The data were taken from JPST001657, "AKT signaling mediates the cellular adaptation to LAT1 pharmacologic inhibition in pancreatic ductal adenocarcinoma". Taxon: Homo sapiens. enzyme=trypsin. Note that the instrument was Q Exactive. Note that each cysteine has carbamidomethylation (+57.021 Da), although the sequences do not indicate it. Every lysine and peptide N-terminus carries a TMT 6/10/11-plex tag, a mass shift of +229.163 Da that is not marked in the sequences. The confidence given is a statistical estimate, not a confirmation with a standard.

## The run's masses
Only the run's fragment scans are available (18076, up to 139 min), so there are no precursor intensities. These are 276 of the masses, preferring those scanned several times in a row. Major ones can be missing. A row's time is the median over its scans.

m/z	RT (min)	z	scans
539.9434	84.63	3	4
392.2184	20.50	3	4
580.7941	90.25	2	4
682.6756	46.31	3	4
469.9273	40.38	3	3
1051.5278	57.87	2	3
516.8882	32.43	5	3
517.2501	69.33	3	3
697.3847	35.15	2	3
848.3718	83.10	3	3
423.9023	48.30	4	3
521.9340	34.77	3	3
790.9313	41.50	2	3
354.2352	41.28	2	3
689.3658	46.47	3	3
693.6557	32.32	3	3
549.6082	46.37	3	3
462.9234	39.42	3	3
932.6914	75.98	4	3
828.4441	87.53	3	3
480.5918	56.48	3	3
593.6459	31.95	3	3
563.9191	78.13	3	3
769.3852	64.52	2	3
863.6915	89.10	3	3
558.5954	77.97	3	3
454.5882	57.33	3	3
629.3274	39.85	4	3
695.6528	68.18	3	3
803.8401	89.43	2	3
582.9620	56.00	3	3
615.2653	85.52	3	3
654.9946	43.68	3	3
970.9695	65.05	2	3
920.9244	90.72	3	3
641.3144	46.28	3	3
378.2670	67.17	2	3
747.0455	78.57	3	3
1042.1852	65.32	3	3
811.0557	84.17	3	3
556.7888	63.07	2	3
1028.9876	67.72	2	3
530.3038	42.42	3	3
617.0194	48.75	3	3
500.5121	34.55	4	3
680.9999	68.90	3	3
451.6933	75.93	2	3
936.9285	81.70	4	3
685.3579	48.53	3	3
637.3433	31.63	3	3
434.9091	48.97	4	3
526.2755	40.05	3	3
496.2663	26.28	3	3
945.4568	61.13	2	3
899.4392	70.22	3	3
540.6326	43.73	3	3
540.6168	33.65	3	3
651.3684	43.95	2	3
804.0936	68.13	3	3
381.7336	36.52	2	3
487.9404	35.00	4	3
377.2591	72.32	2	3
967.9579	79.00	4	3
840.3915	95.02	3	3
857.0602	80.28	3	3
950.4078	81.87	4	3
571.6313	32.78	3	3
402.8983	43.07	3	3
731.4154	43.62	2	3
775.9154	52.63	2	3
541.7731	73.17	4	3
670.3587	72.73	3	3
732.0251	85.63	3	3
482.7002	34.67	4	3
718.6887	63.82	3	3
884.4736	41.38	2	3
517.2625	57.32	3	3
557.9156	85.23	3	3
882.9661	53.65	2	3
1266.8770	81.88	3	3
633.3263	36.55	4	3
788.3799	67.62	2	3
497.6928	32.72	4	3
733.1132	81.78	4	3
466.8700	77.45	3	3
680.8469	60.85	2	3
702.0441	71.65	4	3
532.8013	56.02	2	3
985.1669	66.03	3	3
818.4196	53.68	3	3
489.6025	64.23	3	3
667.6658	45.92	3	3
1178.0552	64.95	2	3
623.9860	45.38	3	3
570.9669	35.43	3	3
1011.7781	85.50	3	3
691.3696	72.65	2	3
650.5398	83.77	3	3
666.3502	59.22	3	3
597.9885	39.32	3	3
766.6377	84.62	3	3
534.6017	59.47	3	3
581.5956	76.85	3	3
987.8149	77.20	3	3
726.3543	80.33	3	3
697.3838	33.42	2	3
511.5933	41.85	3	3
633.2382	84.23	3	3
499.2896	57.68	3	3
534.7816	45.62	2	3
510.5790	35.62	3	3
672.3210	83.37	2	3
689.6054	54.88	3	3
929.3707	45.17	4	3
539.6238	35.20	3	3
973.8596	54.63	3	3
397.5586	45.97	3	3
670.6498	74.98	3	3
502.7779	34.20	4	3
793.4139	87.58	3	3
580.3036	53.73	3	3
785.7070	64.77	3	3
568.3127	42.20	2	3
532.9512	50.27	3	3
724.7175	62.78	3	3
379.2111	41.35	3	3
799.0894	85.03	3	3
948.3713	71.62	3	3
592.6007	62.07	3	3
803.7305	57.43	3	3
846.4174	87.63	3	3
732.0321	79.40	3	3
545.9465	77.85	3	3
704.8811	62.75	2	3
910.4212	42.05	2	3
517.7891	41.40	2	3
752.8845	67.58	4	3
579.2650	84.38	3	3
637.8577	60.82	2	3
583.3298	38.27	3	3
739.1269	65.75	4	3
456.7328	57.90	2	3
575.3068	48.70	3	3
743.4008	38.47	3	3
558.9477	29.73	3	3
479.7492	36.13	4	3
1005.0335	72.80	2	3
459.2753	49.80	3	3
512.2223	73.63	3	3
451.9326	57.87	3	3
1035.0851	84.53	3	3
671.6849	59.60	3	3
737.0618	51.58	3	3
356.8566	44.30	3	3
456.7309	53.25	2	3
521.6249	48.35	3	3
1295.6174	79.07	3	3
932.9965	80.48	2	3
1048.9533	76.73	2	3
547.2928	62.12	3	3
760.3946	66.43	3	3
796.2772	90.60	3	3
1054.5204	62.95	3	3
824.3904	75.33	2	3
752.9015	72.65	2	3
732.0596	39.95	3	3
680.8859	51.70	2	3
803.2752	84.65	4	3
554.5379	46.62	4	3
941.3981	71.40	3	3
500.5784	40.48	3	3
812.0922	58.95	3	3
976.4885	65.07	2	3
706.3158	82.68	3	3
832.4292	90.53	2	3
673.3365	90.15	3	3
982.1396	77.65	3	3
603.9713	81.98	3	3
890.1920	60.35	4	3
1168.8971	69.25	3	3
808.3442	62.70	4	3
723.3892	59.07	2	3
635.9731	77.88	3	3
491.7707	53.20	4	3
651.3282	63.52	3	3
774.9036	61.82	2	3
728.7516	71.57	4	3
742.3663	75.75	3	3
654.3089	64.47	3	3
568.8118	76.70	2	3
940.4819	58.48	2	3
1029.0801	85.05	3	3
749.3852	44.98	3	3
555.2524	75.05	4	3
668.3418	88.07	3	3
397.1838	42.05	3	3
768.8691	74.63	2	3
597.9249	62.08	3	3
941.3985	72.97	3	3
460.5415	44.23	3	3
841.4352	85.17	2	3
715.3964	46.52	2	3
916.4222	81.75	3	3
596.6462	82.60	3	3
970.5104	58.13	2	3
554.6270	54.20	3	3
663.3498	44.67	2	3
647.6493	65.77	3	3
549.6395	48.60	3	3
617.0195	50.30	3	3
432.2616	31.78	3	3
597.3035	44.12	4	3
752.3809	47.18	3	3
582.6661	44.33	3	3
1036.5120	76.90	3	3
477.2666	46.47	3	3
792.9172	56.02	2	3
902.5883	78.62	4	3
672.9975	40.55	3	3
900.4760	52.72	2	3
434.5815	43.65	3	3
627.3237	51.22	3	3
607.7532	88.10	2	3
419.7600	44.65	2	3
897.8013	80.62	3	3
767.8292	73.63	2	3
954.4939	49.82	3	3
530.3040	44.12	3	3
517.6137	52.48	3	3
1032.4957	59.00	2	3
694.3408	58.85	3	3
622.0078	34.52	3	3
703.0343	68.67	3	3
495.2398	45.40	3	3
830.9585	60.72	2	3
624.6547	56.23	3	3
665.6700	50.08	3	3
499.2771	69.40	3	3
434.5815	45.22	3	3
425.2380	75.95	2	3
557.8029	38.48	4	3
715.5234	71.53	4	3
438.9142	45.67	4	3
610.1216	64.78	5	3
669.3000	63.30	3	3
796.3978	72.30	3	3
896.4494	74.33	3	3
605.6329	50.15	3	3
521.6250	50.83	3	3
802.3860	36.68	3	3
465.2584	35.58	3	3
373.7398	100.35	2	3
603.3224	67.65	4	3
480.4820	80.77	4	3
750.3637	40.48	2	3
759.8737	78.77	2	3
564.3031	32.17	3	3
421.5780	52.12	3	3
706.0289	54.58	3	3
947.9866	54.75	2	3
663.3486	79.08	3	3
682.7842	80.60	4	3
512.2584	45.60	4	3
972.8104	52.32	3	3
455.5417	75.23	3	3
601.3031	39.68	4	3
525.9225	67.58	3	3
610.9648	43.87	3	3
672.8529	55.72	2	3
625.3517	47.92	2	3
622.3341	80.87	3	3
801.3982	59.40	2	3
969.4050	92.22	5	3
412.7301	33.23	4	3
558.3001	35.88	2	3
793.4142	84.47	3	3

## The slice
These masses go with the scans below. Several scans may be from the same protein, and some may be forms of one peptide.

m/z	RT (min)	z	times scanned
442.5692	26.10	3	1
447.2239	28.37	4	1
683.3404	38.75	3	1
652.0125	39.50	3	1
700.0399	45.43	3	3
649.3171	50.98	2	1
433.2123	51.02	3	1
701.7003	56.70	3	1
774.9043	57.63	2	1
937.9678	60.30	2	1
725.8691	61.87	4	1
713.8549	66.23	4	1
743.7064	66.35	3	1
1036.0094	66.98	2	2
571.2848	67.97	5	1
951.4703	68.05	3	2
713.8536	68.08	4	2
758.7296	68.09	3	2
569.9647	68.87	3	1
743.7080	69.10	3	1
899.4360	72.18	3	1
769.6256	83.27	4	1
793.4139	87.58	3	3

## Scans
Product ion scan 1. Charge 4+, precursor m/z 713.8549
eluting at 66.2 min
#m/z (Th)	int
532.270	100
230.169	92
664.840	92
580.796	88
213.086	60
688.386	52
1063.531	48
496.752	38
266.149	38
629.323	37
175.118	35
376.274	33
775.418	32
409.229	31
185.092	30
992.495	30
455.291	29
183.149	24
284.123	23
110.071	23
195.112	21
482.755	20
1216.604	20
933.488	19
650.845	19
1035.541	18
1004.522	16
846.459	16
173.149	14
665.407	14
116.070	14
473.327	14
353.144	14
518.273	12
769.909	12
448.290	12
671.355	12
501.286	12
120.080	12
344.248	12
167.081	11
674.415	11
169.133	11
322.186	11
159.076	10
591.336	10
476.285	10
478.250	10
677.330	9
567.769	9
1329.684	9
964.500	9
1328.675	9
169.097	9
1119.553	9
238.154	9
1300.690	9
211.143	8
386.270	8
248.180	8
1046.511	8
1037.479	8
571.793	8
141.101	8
Fragment matches: immonium H 110.071, immonium F 120.080, internal AP-CO 141.101, internal AS 159.076, internal SP-H2O 167.081, internal AP 169.097, y1 175.118, internal PL-CO 183.149, internal SP 185.092, internal PP 195.112, internal PL 211.143, internal PD 213.086, whole tag 230.169, internal APP 266.149, internal PDA 284.123, b1 386.270, y3 409.229, internal PPAPL 476.285, y4-H3PO4 478.250, b6++ 496.752, b7++ 532.270, b8-H2O++ 571.793, b8++ 580.796, y5-H3PO4 591.336, b9++ 629.323, b10++ 664.840, y6-H3PO4 688.386, b12++ 769.909, y7-H3PO4 775.418, y8-H3PO4 846.459, y9-H3PO4 933.488, a6 964.500, b6 992.495, y10-H3PO4 1004.522, a7 1035.541, b7-NH3 1046.511, b7 1063.531, y11-H3PO4 1119.553, y12-H3PO4 1216.604, b10 1328.675, y13-H3PO4 1329.684
Best candidate: RDFTNEAPPAPLPDASASPLS[+79.9663]PHR
Est. probability: 0.99

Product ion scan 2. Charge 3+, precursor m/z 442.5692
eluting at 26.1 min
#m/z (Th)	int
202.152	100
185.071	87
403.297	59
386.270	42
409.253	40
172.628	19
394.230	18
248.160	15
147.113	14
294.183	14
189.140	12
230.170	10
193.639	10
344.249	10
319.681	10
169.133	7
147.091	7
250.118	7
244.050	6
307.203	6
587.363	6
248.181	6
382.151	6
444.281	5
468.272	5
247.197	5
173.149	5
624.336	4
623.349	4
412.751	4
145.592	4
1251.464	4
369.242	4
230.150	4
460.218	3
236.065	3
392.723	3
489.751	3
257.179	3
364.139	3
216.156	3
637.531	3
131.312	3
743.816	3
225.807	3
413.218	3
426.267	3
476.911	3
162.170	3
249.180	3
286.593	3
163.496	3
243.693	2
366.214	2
Fragment matches: no assignments
Best candidate: unidentified

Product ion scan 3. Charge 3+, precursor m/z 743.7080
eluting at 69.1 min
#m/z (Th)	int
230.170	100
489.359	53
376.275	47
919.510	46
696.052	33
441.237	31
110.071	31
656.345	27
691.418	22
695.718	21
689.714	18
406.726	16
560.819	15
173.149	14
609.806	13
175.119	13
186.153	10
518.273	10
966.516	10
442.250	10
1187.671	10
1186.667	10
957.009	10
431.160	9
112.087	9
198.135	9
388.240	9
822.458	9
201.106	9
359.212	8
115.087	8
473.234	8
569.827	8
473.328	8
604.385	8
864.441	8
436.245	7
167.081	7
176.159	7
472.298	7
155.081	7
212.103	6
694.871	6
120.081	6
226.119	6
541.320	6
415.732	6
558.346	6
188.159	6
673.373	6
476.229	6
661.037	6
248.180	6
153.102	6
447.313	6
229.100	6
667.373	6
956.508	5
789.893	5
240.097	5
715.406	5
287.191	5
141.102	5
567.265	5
Fragment matches: immonium R-NH3 112.087, whole tag 230.170, y1 376.275, internal PMSD 431.160, b2-CH4SO 442.250, b6-H3PO4++ 473.234, y2 489.359, b3-CH4SO 541.320, y3 604.385, b4-CH4SO 656.345, y4 691.418, y5 822.458, y6 919.510, y9 1186.667, y9 iso1 1187.671
Best candidate: M[+15.9949]EVDRS[+79.9663]PGLPMSDLK
Est. probability: 0.99

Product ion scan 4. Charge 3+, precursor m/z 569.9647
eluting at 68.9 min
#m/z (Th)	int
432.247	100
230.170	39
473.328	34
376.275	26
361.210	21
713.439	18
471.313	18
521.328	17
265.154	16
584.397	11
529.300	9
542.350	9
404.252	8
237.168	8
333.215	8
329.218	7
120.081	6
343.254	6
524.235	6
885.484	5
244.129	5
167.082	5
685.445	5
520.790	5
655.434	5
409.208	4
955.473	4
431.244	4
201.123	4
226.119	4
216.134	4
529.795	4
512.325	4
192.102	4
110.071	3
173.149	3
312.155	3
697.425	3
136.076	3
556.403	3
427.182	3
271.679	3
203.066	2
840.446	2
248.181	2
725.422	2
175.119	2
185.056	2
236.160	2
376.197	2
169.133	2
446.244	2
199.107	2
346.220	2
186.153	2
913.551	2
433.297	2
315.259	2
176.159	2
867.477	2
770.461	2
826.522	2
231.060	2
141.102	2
Fragment matches: internal DD-CO 203.066, whole tag 230.170, internal DD 231.060, y2++ 237.168, y3-H3PO4++ 271.679, y3-NH3++ 312.155, a1 333.215, b1 361.210, y1 376.275, a2 404.252, internal PPVD 409.208, internal PVDD 427.182, b2 432.247, y2 473.328, internal PPVDD 524.235, b3 529.300, y3-H3PO4 542.350, y4-H3PO4 655.434, a5 697.425, b5 725.422, y5-H3PO4 770.461, b6 840.446, y6-H3PO4 885.484, b7 955.473
Best candidate: MAPPVDDLS[+79.9663]PK
Est. probability: 0.99

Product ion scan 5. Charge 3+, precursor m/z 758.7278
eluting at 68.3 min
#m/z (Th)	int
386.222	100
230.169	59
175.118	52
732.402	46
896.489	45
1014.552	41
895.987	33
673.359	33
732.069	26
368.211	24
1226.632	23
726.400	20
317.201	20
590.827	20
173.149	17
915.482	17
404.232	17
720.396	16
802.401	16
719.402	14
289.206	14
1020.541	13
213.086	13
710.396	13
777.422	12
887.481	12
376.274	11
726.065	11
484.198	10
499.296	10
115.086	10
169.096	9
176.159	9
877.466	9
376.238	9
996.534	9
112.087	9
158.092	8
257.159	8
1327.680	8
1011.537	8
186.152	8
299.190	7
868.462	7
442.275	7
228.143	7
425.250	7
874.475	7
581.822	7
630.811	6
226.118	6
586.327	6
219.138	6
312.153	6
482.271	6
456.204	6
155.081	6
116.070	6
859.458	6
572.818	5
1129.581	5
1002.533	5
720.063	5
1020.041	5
Fragment matches: immonium R-NH3 112.087, internal GP 155.081, y1-NH3 158.092, internal PA 169.096, y1 175.118, internal PD 213.086, internal GPA 226.118, whole tag 230.169, y2-NH3 257.159, a1 289.206, internal PDV 312.153, b1 317.201, b2-H3PO4 386.222, y4-NH3 425.250, y4 442.275, a2 456.204, y5-NH3 482.271, b2 484.198, y5 499.296, b9-H3PO4++ 581.822, y6 586.327, b9++ 630.811, y7 673.359, prec-H3PO4+++ 726.065, prec-H3PO4+++ iso1 726.400, y8 802.401, y17-NH3++ 887.481, y17++ 895.987, y17++ iso1 896.489, y9 915.482, y10-H2O 996.534, y10 1014.552, y11 1129.581, y12 1226.632, y13 1327.680
Best candidate: SS[+79.9663]PPLRTPDVLESSGPAVR
Est. probability: 0.95

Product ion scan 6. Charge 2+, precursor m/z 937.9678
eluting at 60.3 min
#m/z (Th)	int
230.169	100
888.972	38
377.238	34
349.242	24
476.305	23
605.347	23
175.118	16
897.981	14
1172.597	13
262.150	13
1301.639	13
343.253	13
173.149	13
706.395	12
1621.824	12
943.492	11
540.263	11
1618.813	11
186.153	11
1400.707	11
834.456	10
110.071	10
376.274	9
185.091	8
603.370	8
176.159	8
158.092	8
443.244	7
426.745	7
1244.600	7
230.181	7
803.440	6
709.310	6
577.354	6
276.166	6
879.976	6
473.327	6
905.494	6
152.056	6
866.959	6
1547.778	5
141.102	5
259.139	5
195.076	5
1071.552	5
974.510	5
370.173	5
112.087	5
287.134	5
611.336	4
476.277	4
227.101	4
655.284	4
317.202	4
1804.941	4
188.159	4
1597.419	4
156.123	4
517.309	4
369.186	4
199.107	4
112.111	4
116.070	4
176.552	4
Fragment matches: immonium R-NH3 112.087, y1-NH3 158.092, y1 175.118, whole tag 230.169, y2-NH3 259.139, y2 276.166, internal QGT 287.134, a1 349.242, b1 377.238, b2 476.305, y4 517.309, a3 577.354, b3 605.347, b4 706.395, y7 803.440, b5 834.456, prec-H3PO4++ 888.972, b6 905.494, y9-H3PO4 943.492, b7-H3PO4 974.510, y10-H3PO4 1071.552, y11-H3PO4 1172.597, y12-H3PO4 1301.639, y13-H3PO4 1400.707
Best candidate: FVETQAS[+79.9663]QGTLQTR
Est. probability: 0.95

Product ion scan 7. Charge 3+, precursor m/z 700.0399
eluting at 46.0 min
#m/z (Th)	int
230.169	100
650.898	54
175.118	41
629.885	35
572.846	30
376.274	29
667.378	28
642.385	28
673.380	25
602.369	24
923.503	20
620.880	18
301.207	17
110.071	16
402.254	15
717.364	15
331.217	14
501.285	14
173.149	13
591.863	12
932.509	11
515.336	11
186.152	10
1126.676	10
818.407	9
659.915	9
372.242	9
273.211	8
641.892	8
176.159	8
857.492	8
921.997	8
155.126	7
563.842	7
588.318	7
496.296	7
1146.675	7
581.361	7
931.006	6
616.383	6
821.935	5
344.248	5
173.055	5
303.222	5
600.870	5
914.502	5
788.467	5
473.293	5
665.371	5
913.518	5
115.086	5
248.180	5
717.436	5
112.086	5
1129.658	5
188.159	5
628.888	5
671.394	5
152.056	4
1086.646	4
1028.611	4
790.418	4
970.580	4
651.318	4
Fragment matches: whole tag 230.169, a1 273.211, b1 301.207, a2 344.248, b2 372.242, y1 376.274, a3 473.293, b3 501.285, b4 588.318, y7-H3PO4++ 591.863, y3 602.369, y8-H3PO4++ 642.385, b9++ 665.371, prec-H3PO4+++ 667.378, y4-H3PO4 671.394, b5 717.364, b6 818.407
Best candidate: AAESETPGKS[+79.9663]PEK
Est. probability: 0.98

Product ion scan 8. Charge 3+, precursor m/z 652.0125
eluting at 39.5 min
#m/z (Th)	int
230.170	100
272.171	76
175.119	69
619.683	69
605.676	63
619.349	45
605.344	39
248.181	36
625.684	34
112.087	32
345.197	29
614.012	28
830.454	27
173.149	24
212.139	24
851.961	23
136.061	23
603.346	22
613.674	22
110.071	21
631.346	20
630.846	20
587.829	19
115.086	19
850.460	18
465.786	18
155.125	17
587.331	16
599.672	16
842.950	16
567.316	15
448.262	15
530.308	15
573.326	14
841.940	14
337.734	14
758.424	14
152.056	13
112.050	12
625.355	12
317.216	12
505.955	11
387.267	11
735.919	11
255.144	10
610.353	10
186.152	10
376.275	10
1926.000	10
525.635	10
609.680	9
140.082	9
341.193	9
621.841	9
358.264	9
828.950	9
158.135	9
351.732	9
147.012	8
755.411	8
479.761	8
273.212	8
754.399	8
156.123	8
Fragment matches: immonium R-NH3 112.087, y1 175.119, whole tag 230.170, y2-NH3 255.144, y2 272.171, y3-H3PO4 341.193, b1 345.197, b2++ 351.732, b4++ 465.786, b5++ 530.308, b6++ 587.331, b6++ iso1 587.829, prec-H3PO4+++ 619.349, prec-H3PO4+++ iso1 619.683, b7-H2O++ 621.841, b7++ 630.846, b7++ iso1 631.346, b9++ 758.424
Best candidate: DKVEENSVRS[+79.9663]PR
Est. probability: 0.98

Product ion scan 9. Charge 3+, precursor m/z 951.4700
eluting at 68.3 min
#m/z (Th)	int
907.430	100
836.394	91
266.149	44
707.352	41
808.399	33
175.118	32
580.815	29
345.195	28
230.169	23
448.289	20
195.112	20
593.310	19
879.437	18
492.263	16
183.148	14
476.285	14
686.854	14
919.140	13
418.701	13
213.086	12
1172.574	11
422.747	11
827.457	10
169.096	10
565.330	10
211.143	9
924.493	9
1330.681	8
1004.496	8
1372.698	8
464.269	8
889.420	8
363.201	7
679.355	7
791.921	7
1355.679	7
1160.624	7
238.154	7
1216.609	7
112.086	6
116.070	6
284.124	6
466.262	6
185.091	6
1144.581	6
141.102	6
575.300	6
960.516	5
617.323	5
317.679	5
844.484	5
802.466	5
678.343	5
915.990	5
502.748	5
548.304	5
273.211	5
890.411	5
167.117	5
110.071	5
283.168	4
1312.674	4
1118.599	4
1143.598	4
Fragment matches: immonium H 110.071, immonium R-NH3 112.086, internal AP-CO 141.102, internal PP-CO 167.117, internal AP 169.096, y1 175.118, internal PL-CO 183.148, internal SP 185.091, internal PP 195.112, internal PL 211.143, internal PD 213.086, whole tag 230.169, internal APP 266.149, y4++ 283.168, internal PDA 284.124, y5-H3PO4++ 317.679, b1 345.195, internal PPAP 363.201, y7-H3PO4++ 422.747, a2 464.269, y8-H3PO4++ 466.262, internal PPAPL 476.285, b2 492.263, y4-NH3 548.304, y4 565.330, b3-H2O 575.300, y11-H3PO4++ 580.815, b3 593.310, a4 679.355, y13-H3PO4++ 686.854, b4 707.352, y15-H3PO4++ 791.921, a5 808.399, b5 836.394, y7-H3PO4 844.484, a6 879.437, b6-H2O 889.420, b6-NH3 890.411, b6 907.430, y18-H3PO4++ 924.493, a9 1144.581, y11-H3PO4 1160.624, b9 1172.574, y13-H3PO4 1372.698
Best candidate: DFTNEAPPAPLPDASASPLS[+79.9663]PHRR
Est. probability: 0.95

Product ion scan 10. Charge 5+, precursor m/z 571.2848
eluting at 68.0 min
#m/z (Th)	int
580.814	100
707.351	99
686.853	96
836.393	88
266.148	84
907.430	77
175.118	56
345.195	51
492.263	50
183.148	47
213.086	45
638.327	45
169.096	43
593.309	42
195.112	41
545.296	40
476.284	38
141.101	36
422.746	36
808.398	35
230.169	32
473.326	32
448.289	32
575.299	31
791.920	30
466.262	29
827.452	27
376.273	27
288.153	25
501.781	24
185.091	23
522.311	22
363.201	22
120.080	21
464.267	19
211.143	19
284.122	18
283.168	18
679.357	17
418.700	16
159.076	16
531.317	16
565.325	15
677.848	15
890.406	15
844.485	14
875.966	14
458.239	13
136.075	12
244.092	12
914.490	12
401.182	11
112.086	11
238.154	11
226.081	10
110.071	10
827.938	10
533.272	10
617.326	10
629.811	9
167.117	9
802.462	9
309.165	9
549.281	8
Same neutral mass as scan 9, at another charge and at about the same time. Recurring here: scan 9's b2, b3, b4, b5, b6, y1, y4 and y4++.
Fragment matches: immonium H 110.071, immonium R-NH3 112.086, immonium F 120.080, internal AP-CO 141.101, internal AS 159.076, internal PP-CO 167.117, internal AP 169.096, y1 175.118, internal PL-CO 183.148, internal SP 185.091, internal PP 195.112, internal PL 211.143, internal PD 213.086, internal NE-H2O 226.081, whole tag 230.169, internal NE 244.092, internal APP 266.148, y4++ 283.168, internal PDA 284.122, b1 345.195, internal PPAP 363.201, y7-H3PO4++ 422.746, a2 464.267, y8-H3PO4++ 466.262, internal PPAPL 476.284, b2 492.263, y9-H3PO4++ 501.781, y10-H3PO4++ 545.296, y4 565.325, b3-H2O 575.299, y11-H3PO4++ 580.814, b3 593.309, y12-H3PO4++ 638.327, a4 679.357, y13-H3PO4++ 686.853, b4 707.351, y15-H3PO4++ 791.920, a5 808.398, b5 836.393, y7-H3PO4 844.485, y17-H3PO4++ 875.966, b6-NH3 890.406, b6 907.430
Best candidate: DFTNEAPPAPLPDASASPLS[+79.9663]PHRR
Est. probability: 0.98

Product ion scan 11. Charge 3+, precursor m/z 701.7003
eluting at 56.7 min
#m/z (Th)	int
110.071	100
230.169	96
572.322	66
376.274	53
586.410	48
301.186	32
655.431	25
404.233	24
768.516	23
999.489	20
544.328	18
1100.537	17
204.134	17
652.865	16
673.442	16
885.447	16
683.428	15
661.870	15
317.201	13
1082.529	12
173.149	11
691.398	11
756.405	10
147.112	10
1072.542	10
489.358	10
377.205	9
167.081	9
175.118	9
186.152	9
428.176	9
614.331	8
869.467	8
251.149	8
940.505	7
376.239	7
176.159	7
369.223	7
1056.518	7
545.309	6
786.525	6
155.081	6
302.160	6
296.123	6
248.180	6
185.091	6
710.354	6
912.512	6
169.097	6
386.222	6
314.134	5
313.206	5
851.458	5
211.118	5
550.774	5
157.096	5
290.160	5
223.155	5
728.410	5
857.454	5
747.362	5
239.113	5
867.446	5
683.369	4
Fragment matches: immonium H 110.071, internal SP-CO 157.096, internal SP-H2O 167.081, internal PA 169.097, internal SP 185.091, internal TH-CO 211.118, internal HI-CO 223.155, whole tag 230.169, internal TH 239.113, internal HI 251.149, internal PSE-H2O 296.123, internal PSE 314.134, b1 317.201, a2 376.239, y1 376.274, y4++ 377.205, b2-H2O 386.222, b2 404.233, internal PSEN 428.176, y2 489.358, a4 544.328, b4 572.322, y3 586.410, y4-H3PO4 655.431, b12-H3PO4++ 710.354, a6 728.410, b6 756.405, y5-H3PO4 768.516, a7 857.454, b7 885.447, b8 999.489, a9 1072.542, b9-H2O 1082.529, b9 1100.537
Best candidate: SSPAPSENTHIS[+79.9663]PLK
Est. probability: 0.95

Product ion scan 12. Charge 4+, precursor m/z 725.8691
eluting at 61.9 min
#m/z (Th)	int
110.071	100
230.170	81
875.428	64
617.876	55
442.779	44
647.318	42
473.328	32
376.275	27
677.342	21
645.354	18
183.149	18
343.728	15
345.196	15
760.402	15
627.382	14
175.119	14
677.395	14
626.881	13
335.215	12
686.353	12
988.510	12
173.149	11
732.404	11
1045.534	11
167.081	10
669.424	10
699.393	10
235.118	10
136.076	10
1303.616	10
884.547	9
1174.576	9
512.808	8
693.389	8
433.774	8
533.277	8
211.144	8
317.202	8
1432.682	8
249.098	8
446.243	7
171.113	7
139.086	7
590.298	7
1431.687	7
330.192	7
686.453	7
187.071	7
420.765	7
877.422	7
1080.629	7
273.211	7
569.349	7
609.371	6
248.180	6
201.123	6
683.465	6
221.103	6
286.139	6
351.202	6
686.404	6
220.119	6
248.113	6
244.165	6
Fragment matches: immonium H 110.071, internal GI 171.113, internal PL-CO 183.149, internal GE 187.071, internal PL 211.144, whole tag 230.170, internal HP 235.118, internal GID 286.139, a1 317.202, y4-NH3++ 335.215, y4++ 343.728, b1 345.196, y1 376.275, y6-H2O++ 433.774, y6++ 442.779, b2 446.243, y8-H3PO4++ 512.808, b3 533.277, y9-H3PO4++ 569.349, b4 590.298, y10-H3PO4++ 617.876, b5 647.318, y4-NH3 669.424, y11-H3PO4++ 686.404, y4 686.453, a6 732.404, b6 760.402, b7 875.428, y6 884.547, b8 988.510, b9 1045.534, b10 1174.576, b11 1303.616, b12 1431.687, b12 iso1 1432.682
Best candidate: DTSGGIDLGEEQHPLGT[+79.9663]PTPGRK
Est. probability: 0.98

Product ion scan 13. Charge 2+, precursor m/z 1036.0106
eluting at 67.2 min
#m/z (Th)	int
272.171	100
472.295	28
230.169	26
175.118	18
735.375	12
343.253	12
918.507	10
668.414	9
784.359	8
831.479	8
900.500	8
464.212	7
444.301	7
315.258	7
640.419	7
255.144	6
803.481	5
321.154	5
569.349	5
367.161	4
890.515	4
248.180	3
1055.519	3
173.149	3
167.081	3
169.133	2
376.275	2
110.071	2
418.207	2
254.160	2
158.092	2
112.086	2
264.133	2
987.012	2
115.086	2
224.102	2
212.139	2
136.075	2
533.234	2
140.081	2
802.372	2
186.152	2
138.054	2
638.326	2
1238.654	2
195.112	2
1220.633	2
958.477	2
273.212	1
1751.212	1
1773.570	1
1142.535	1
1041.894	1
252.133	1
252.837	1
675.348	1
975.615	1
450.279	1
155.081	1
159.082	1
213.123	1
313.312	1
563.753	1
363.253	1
Fragment matches: immonium R-NH3 112.086, immonium Y 136.075, internal PG 155.081, y1-NH3 158.092, y1 175.118, internal PP 195.112, whole tag 230.169, internal PPG 252.133, y2-H2O 254.160, y2-NH3 255.144, y2 272.171, a1 315.258, b1 343.253, internal PPGD 367.161, a2 444.301, internal PPPGD 464.212, b2 472.295, b3 569.349, y6 638.326, a4 640.419, b4 668.414, y7 735.375, a5 803.481, b5 831.479, a6 890.515, b6-H2O 900.500, b6 918.507, y10-H3PO4 958.477, prec-H3PO4++ 987.012, y11-H3PO4 1055.519, b10-H3PO4 1238.654
Best candidate: LEPVYSPPGS[+79.9663]PPPGDPR
Est. probability: 0.98

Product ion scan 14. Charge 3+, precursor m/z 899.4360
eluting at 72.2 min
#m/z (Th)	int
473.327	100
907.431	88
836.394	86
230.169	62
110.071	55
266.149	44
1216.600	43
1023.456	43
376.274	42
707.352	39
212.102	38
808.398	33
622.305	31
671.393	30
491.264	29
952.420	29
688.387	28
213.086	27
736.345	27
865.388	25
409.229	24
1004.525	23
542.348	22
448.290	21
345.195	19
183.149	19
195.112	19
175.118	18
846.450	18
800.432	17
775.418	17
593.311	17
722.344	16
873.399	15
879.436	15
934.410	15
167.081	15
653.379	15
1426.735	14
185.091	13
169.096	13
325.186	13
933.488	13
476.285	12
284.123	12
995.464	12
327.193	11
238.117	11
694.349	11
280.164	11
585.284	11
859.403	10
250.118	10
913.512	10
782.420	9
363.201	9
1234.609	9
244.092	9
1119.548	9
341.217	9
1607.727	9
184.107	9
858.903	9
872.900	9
Relative to scan 10, this peptide measures about 156.10 Da lighter. The peaks in common include scan 10's b1, b3, b4, b5, b6 and y1. Moved by the same mass: that scan's y4 to 409.229 (y3 here).
Fragment matches: immonium H 110.071, y1 175.118, whole tag 230.169, internal APP 266.149, internal PDA 284.123, b1 345.195, internal PPAP 363.201, y3 409.229, internal PPAPL 476.285, b3 593.311, y6-H3PO4 688.387, b4 707.352, y7-H3PO4 775.418, a5 808.398, b5 836.394, y8-H3PO4 846.450, y7 873.399, a6 879.436, b6 907.431, y9-H3PO4 933.488, y19++ 995.464, y10-H3PO4 1004.525, y11-H3PO4 1119.548, y12-H3PO4 1216.600, y14-H3PO4 1426.735
Best candidate: DFTNEAPPAPLPDASASPLS[+79.9663]PHR
Est. probability: 0.98

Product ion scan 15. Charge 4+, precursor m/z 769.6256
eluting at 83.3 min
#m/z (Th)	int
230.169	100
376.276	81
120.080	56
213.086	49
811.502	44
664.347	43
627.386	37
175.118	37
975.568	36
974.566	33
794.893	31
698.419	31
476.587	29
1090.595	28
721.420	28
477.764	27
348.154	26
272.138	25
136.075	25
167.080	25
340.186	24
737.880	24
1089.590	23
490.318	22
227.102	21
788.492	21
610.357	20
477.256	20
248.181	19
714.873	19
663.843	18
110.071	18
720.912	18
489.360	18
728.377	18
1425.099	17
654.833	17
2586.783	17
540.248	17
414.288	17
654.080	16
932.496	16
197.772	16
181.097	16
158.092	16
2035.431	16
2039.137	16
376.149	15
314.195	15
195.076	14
Fragment matches: no assignments
Best candidate: no peptide assigned

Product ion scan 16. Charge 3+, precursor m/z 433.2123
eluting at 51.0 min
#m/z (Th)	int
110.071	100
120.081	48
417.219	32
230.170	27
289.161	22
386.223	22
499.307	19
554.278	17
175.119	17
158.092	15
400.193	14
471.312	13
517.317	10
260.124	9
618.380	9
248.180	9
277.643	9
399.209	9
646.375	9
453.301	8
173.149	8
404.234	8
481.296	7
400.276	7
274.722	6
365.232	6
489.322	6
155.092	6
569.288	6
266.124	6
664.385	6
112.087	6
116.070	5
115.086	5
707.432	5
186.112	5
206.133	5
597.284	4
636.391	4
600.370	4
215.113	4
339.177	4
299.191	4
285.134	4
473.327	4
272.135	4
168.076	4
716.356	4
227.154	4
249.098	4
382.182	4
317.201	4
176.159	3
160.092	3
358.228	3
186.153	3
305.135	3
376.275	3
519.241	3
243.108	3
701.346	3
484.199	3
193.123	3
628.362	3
Fragment matches: immonium H 110.071, immonium R-NH3 112.087, immonium F 120.081, y1-NH3 158.092, y1 175.119, y2-NH3 215.113, whole tag 230.170, internal QGG 243.108, internal HQ 266.124, y3-NH3 272.135, y5++ 277.643, internal FH 285.134, y3 289.161, b1 317.201, b2-H3PO4 386.223, y7-NH3++ 399.209, y4-NH3 400.193, y4 417.219, b2 484.199, b3-H3PO4 499.307, y5 554.278, a3 569.288, b3 597.284, b4-H3PO4 646.375, y6 701.346
Best candidate: SS[+79.9663]LFHQGGR
Est. probability: 0.90
Runners-up: S[+79.9663]SLFHQGGR 0.10
These differ only in where the modification sits.

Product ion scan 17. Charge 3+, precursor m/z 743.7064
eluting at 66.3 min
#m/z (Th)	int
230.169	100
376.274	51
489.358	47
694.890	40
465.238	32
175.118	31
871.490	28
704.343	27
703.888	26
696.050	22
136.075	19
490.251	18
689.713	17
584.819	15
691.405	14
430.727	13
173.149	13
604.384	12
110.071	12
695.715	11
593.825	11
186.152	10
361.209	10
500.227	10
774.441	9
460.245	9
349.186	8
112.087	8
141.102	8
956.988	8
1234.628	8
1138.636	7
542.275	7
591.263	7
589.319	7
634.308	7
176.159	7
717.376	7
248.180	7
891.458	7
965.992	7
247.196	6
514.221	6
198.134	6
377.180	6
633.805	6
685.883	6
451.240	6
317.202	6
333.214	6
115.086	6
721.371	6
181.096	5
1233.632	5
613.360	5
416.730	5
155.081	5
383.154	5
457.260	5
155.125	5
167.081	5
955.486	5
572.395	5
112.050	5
Same precursor as scan 3, but 3 min earlier. A modification may sit on another residue here, which would move the fragments between the two sites. Shared peaks include that scan's y1, y2 and y3.
Fragment matches: immonium R-NH3 112.087, whole tag 230.169, a1 333.214, b1 361.209, y1 376.274, b5++ 430.727, b6-H3PO4++ 465.238, y2 489.358, b2 490.251, b6++ 514.221, b8-H3PO4++ 542.275, b3 589.319, b8++ 591.263, y3 604.384, b4 704.343
Best candidate: MEVDRS[+79.9663]PGLPM[+15.9949]SDLK
Est. probability: 0.99

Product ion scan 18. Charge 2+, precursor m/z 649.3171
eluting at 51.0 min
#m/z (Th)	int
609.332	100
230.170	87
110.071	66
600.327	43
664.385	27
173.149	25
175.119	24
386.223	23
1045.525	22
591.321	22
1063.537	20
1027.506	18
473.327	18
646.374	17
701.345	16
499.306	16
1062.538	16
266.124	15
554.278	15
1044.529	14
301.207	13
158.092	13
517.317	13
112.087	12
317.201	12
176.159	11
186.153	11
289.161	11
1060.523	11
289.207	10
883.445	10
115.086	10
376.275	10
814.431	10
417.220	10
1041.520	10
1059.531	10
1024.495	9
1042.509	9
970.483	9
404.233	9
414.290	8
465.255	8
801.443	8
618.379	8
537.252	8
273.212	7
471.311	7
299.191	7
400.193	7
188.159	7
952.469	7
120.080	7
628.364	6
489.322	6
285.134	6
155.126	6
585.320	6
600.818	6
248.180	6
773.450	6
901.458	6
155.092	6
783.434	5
The same neutral mass as scan 16, at another charge and at about the same time. Shared peaks include that scan's b1, y1, y3, y4, y5 and y6.
Fragment matches: immonium H 110.071, immonium R-NH3 112.087, immonium F 120.080, y1-NH3 158.092, y1 175.119, whole tag 230.170, y3 289.161, a1 289.207, b1 317.201, b2-H3PO4 386.223, y4-NH3 400.193, y4 417.220, b3-H3PO4 499.306, y5-NH3 537.252, y5 554.278, prec-H3PO4++ 600.327, b4-H3PO4 646.374, y6 701.345, b5-H3PO4 783.434, y7 814.431, y8-H3PO4 883.445
Best candidate: SS[+79.9663]LFHQGGR
Est. probability: 0.75
Runners-up: S[+79.9663]SLFHQGGR 0.25
These differ only in where the modification sits.

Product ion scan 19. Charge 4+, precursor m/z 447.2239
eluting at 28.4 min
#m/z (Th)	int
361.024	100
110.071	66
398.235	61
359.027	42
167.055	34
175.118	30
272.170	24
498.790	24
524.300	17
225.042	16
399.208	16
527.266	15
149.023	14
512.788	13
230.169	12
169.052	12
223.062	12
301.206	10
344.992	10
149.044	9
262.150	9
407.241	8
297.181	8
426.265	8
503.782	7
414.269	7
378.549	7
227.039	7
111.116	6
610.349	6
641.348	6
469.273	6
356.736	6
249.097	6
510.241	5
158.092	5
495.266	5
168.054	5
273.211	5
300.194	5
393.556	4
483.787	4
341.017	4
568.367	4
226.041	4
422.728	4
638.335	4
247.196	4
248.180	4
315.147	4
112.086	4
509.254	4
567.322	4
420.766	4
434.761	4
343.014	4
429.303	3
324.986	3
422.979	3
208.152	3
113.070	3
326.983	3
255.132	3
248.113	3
Fragment matches: immonium H 110.071, immonium R-NH3 112.086, y1-NH3 158.092, y1 175.118, whole tag 230.169, y4-H2O++ 255.132, y2 262.150, y3 399.208, prec-H3PO4++++ 422.728, prec-H3PO4++++ iso1 422.979, b2-NH3 426.265, b7++ 434.761, b8-H3PO4++ 469.273, y4-H2O 509.254, y4-NH3 510.241, b9-H3PO4++ 512.788, y4 527.266, b4-NH3 610.349
Best candidate: RGPSLGAS[+79.9663]SHQHSR
Est. probability: 0.80
Runners-up: RGPSLGASS[+79.9663]HQHSR 0.15
These differ only in where the modification sits.

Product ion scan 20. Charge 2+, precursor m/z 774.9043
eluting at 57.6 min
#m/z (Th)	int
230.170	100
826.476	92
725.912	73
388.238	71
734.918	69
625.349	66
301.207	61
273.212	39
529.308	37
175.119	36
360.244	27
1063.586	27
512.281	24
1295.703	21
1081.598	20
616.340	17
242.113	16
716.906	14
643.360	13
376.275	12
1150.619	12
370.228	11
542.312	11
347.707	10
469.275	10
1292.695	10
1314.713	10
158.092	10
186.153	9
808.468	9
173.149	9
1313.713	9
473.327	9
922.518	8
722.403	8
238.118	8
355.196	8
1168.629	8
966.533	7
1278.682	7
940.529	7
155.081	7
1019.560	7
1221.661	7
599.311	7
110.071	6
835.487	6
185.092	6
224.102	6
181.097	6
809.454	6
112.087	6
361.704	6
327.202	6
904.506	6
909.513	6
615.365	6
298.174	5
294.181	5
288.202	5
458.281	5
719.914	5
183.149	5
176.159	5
Fragment matches: immonium R-NH3 112.087, internal PG 155.081, y1-NH3 158.092, y1 175.119, internal SP 185.092, internal SPG-H2O 224.102, whole tag 230.170, internal SPG 242.113, a1 273.212, y2 288.202, internal PLS 298.174, b1 301.207, internal LSPG 355.196, a2 360.244, b2-H2O 370.228, b2 388.238, y5-NH3 512.281, y5 529.308, b4 542.312, y6-NH3 599.311, y6 616.340, b5-H3PO4 625.349, b6-H3PO4 722.403, prec-H3PO4++ 725.912, y8-H2O 808.468, y8-NH3 809.454, y8 826.476, b7-H3PO4 835.487, y9-H3PO4 909.513, b8-H3PO4 922.518, y10-H3PO4 966.533, y11-H3PO4 1063.586, y12-H3PO4 1150.619
Best candidate: ASPGT[+79.9663]PLSPGSLR
Est. probability: 0.99

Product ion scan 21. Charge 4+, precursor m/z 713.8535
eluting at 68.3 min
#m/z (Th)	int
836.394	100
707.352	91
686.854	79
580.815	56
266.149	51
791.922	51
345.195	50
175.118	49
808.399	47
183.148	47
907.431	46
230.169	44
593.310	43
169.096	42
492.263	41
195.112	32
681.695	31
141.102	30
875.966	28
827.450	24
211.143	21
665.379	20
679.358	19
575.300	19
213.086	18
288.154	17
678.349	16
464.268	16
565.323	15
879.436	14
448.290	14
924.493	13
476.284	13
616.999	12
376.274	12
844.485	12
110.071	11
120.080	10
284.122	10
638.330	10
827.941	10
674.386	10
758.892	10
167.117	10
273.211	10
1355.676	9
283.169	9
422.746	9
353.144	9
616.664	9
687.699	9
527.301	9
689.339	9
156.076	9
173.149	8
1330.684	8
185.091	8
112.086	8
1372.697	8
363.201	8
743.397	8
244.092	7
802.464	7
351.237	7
The same neutral mass as scan 10, at another charge and at about the same time. The peaks in common include scan 10's b2, b3, b4, b5, b6, y1, y4 and y4++.
Fragment matches: immonium H 110.071, immonium R-NH3 112.086, immonium F 120.080, internal AP-CO 141.102, internal PP-CO 167.117, internal AP 169.096, y1 175.118, internal PL-CO 183.148, internal SP 185.091, internal PP 195.112, internal PL 211.143, internal PD 213.086, whole tag 230.169, internal NE 244.092, internal APP 266.149, y4++ 283.169, internal PDA 284.122, b1 345.195, internal PPAP 363.201, y7-H3PO4++ 422.746, a2 464.268, internal PPAPL 476.284, b2 492.263, y4 565.323, b3-H2O 575.300, y11-H3PO4++ 580.815, b3 593.310, y12-H3PO4++ 638.330, a4 679.358, y13-H3PO4++ 686.854, b4-H2O 689.339, b4 707.352, y14-H3PO4++ 743.397, y15-H3PO4++ 791.922, a5 808.399, b5 836.394, y7-H3PO4 844.485, y17-H3PO4++ 875.966, a6 879.436, b6 907.431, y18-H3PO4++ 924.493, y13-H3PO4 1372.697
Best candidate: DFTNEAPPAPLPDASASPLS[+79.9663]PHRR
Est. probability: 0.85
Runners-up: DFTNEAPPAPLPDASAS[+79.9663]PLSPHRR 0.10
These differ only in where the modification sits.

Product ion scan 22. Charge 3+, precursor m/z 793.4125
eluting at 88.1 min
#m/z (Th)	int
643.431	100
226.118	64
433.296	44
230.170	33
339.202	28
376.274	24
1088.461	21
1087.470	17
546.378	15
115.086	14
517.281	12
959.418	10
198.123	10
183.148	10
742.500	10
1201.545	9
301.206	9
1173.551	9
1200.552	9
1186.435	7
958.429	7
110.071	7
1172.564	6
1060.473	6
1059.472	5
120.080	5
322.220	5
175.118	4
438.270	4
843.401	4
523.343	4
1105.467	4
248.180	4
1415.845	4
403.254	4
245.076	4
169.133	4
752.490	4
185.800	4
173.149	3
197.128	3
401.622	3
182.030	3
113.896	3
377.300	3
Fragment matches: internal VP-CO 169.133, internal VP 197.128, internal PQ-CO 198.123, internal PQ 226.118, whole tag 230.170, internal ED 245.076, b1 301.206, y4++ 322.220, internal IPQ 339.202, y1 376.274, y2 433.296, internal PQLV 438.270, y3 546.378, y4 643.431, y5 742.500, b6-H3PO4 843.401, b7-H3PO4 958.429, b8-H3PO4 1087.470, b9-H3PO4 1200.552
Best candidate: ATNES[+79.9663]EDEIPQLVPIGK
Est. probability: 0.85
Runners-up: AT[+79.9663]NESEDEIPQLVPIGK 0.10
These differ only in where the modification sits.

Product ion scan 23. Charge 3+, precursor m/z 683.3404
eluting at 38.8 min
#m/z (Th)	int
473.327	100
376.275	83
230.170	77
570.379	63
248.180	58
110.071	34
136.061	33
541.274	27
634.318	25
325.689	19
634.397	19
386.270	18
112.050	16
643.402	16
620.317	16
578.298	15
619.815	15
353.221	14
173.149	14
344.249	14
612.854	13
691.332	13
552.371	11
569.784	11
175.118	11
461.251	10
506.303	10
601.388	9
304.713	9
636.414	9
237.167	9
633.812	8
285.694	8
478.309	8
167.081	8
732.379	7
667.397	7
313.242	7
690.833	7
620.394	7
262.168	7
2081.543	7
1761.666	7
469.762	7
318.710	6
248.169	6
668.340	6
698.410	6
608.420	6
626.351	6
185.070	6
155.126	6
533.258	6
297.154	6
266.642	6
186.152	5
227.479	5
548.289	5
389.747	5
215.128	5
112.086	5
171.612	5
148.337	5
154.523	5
Fragment matches: immonium H 110.071, immonium R-NH3 112.086, whole tag 230.170, y2++ 237.167, b2++ 262.168, y3++ 285.694, b3++ 318.710, b4-H3PO4++ 353.221, y1 376.275, b1 386.270, y2 473.327, b2-NH3 506.303, b7-H3PO4++ 541.274, y3-H2O 552.371, b8-H3PO4++ 569.784, y3 570.379, a3 608.420, b9-H3PO4++ 633.812, b3 636.414, y4-NH3 667.397, b10-H3PO4++ 690.833
Best candidate: RHLS[+79.9663]TCDGQNPPK
Est. probability: 0.98

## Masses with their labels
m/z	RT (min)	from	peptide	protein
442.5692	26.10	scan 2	unknown	-
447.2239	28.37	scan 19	RGPSLGAS[+79.9663]SHQHSR (site uncertain)	CENPA
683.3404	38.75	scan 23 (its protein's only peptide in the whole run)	RHLS[+79.9663]TCDGQNPPK	NKRF (rests on one peptide)
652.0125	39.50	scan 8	DKVEENSVRS[+79.9663]PR	PHF3
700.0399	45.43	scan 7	AAESETPGKS[+79.9663]PEK	RSL1D1
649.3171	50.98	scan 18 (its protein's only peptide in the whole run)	SS[+79.9663]LFHQGGR (site uncertain)	NUP43 (rests on one peptide)
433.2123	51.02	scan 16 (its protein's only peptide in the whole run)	SS[+79.9663]LFHQGGR (site uncertain)	NUP43 (rests on one peptide)
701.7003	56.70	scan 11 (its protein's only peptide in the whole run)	SSPAPSENTHIS[+79.9663]PLK	HIVEP1 (rests on one peptide)
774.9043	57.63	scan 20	ASPGT[+79.9663]PLSPGSLR	SLCO4A1
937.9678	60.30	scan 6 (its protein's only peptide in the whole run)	FVETQAS[+79.9663]QGTLQTR	PRKDC (rests on one peptide)
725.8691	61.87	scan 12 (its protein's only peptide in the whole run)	DTSGGIDLGEEQHPLGT[+79.9663]PTPGRK	BAZ2B (rests on one peptide)
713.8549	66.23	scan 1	RDFTNEAPPAPLPDASASPLS[+79.9663]PHR	MPRIP
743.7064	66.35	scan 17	MEVDRS[+79.9663]PGLPM[+15.9949]SDLK	MPRIP
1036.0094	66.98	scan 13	LEPVYSPPGS[+79.9663]PPPGDPR	RPS6KA4
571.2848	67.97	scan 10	DFTNEAPPAPLPDASASPLS[+79.9663]PHRR	MPRIP
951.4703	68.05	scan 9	DFTNEAPPAPLPDASASPLS[+79.9663]PHRR	MPRIP
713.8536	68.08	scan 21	DFTNEAPPAPLPDASASPLS[+79.9663]PHRR (site uncertain)	MPRIP
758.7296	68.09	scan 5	SS[+79.9663]PPLRTPDVLESSGPAVR	RPS6KA4
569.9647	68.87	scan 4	MAPPVDDLS[+79.9663]PK	PHF3
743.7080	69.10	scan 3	M[+15.9949]EVDRS[+79.9663]PGLPMSDLK	MPRIP
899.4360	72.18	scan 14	DFTNEAPPAPLPDASASPLS[+79.9663]PHR	MPRIP
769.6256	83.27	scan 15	unknown	-
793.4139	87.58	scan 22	ATNES[+79.9663]EDEIPQLVPIGK (site uncertain)	RSL1D1

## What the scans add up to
- Scans 1, 3, 9, 10, 14, 17 and 21: 4 peptides of Myosin phosphatase Rho-interacting protein (MPRIP, Q6WCQ1). These scans cover residues 345-369 and 614-628 of its 1025 residues.
- Scans 4 and 8: 2 peptides of PHD finger protein 3 (PHF3, Q92576). These scans cover residues 116-127 and 1125-1135 of its 2039 residues.
- Scans 5 and 13: 2 peptides of Ribosomal protein S6 kinase alpha-4 (RPS6KA4, O75676). These scans cover residues 338-354 and 681-699 of its 772 residues.
- Scans 7 and 22: 2 peptides of Ribosomal L1 domain-containing protein 1 (RSL1D1, O76021). These scans cover residues 357-373 and 418-430 of its 490 residues.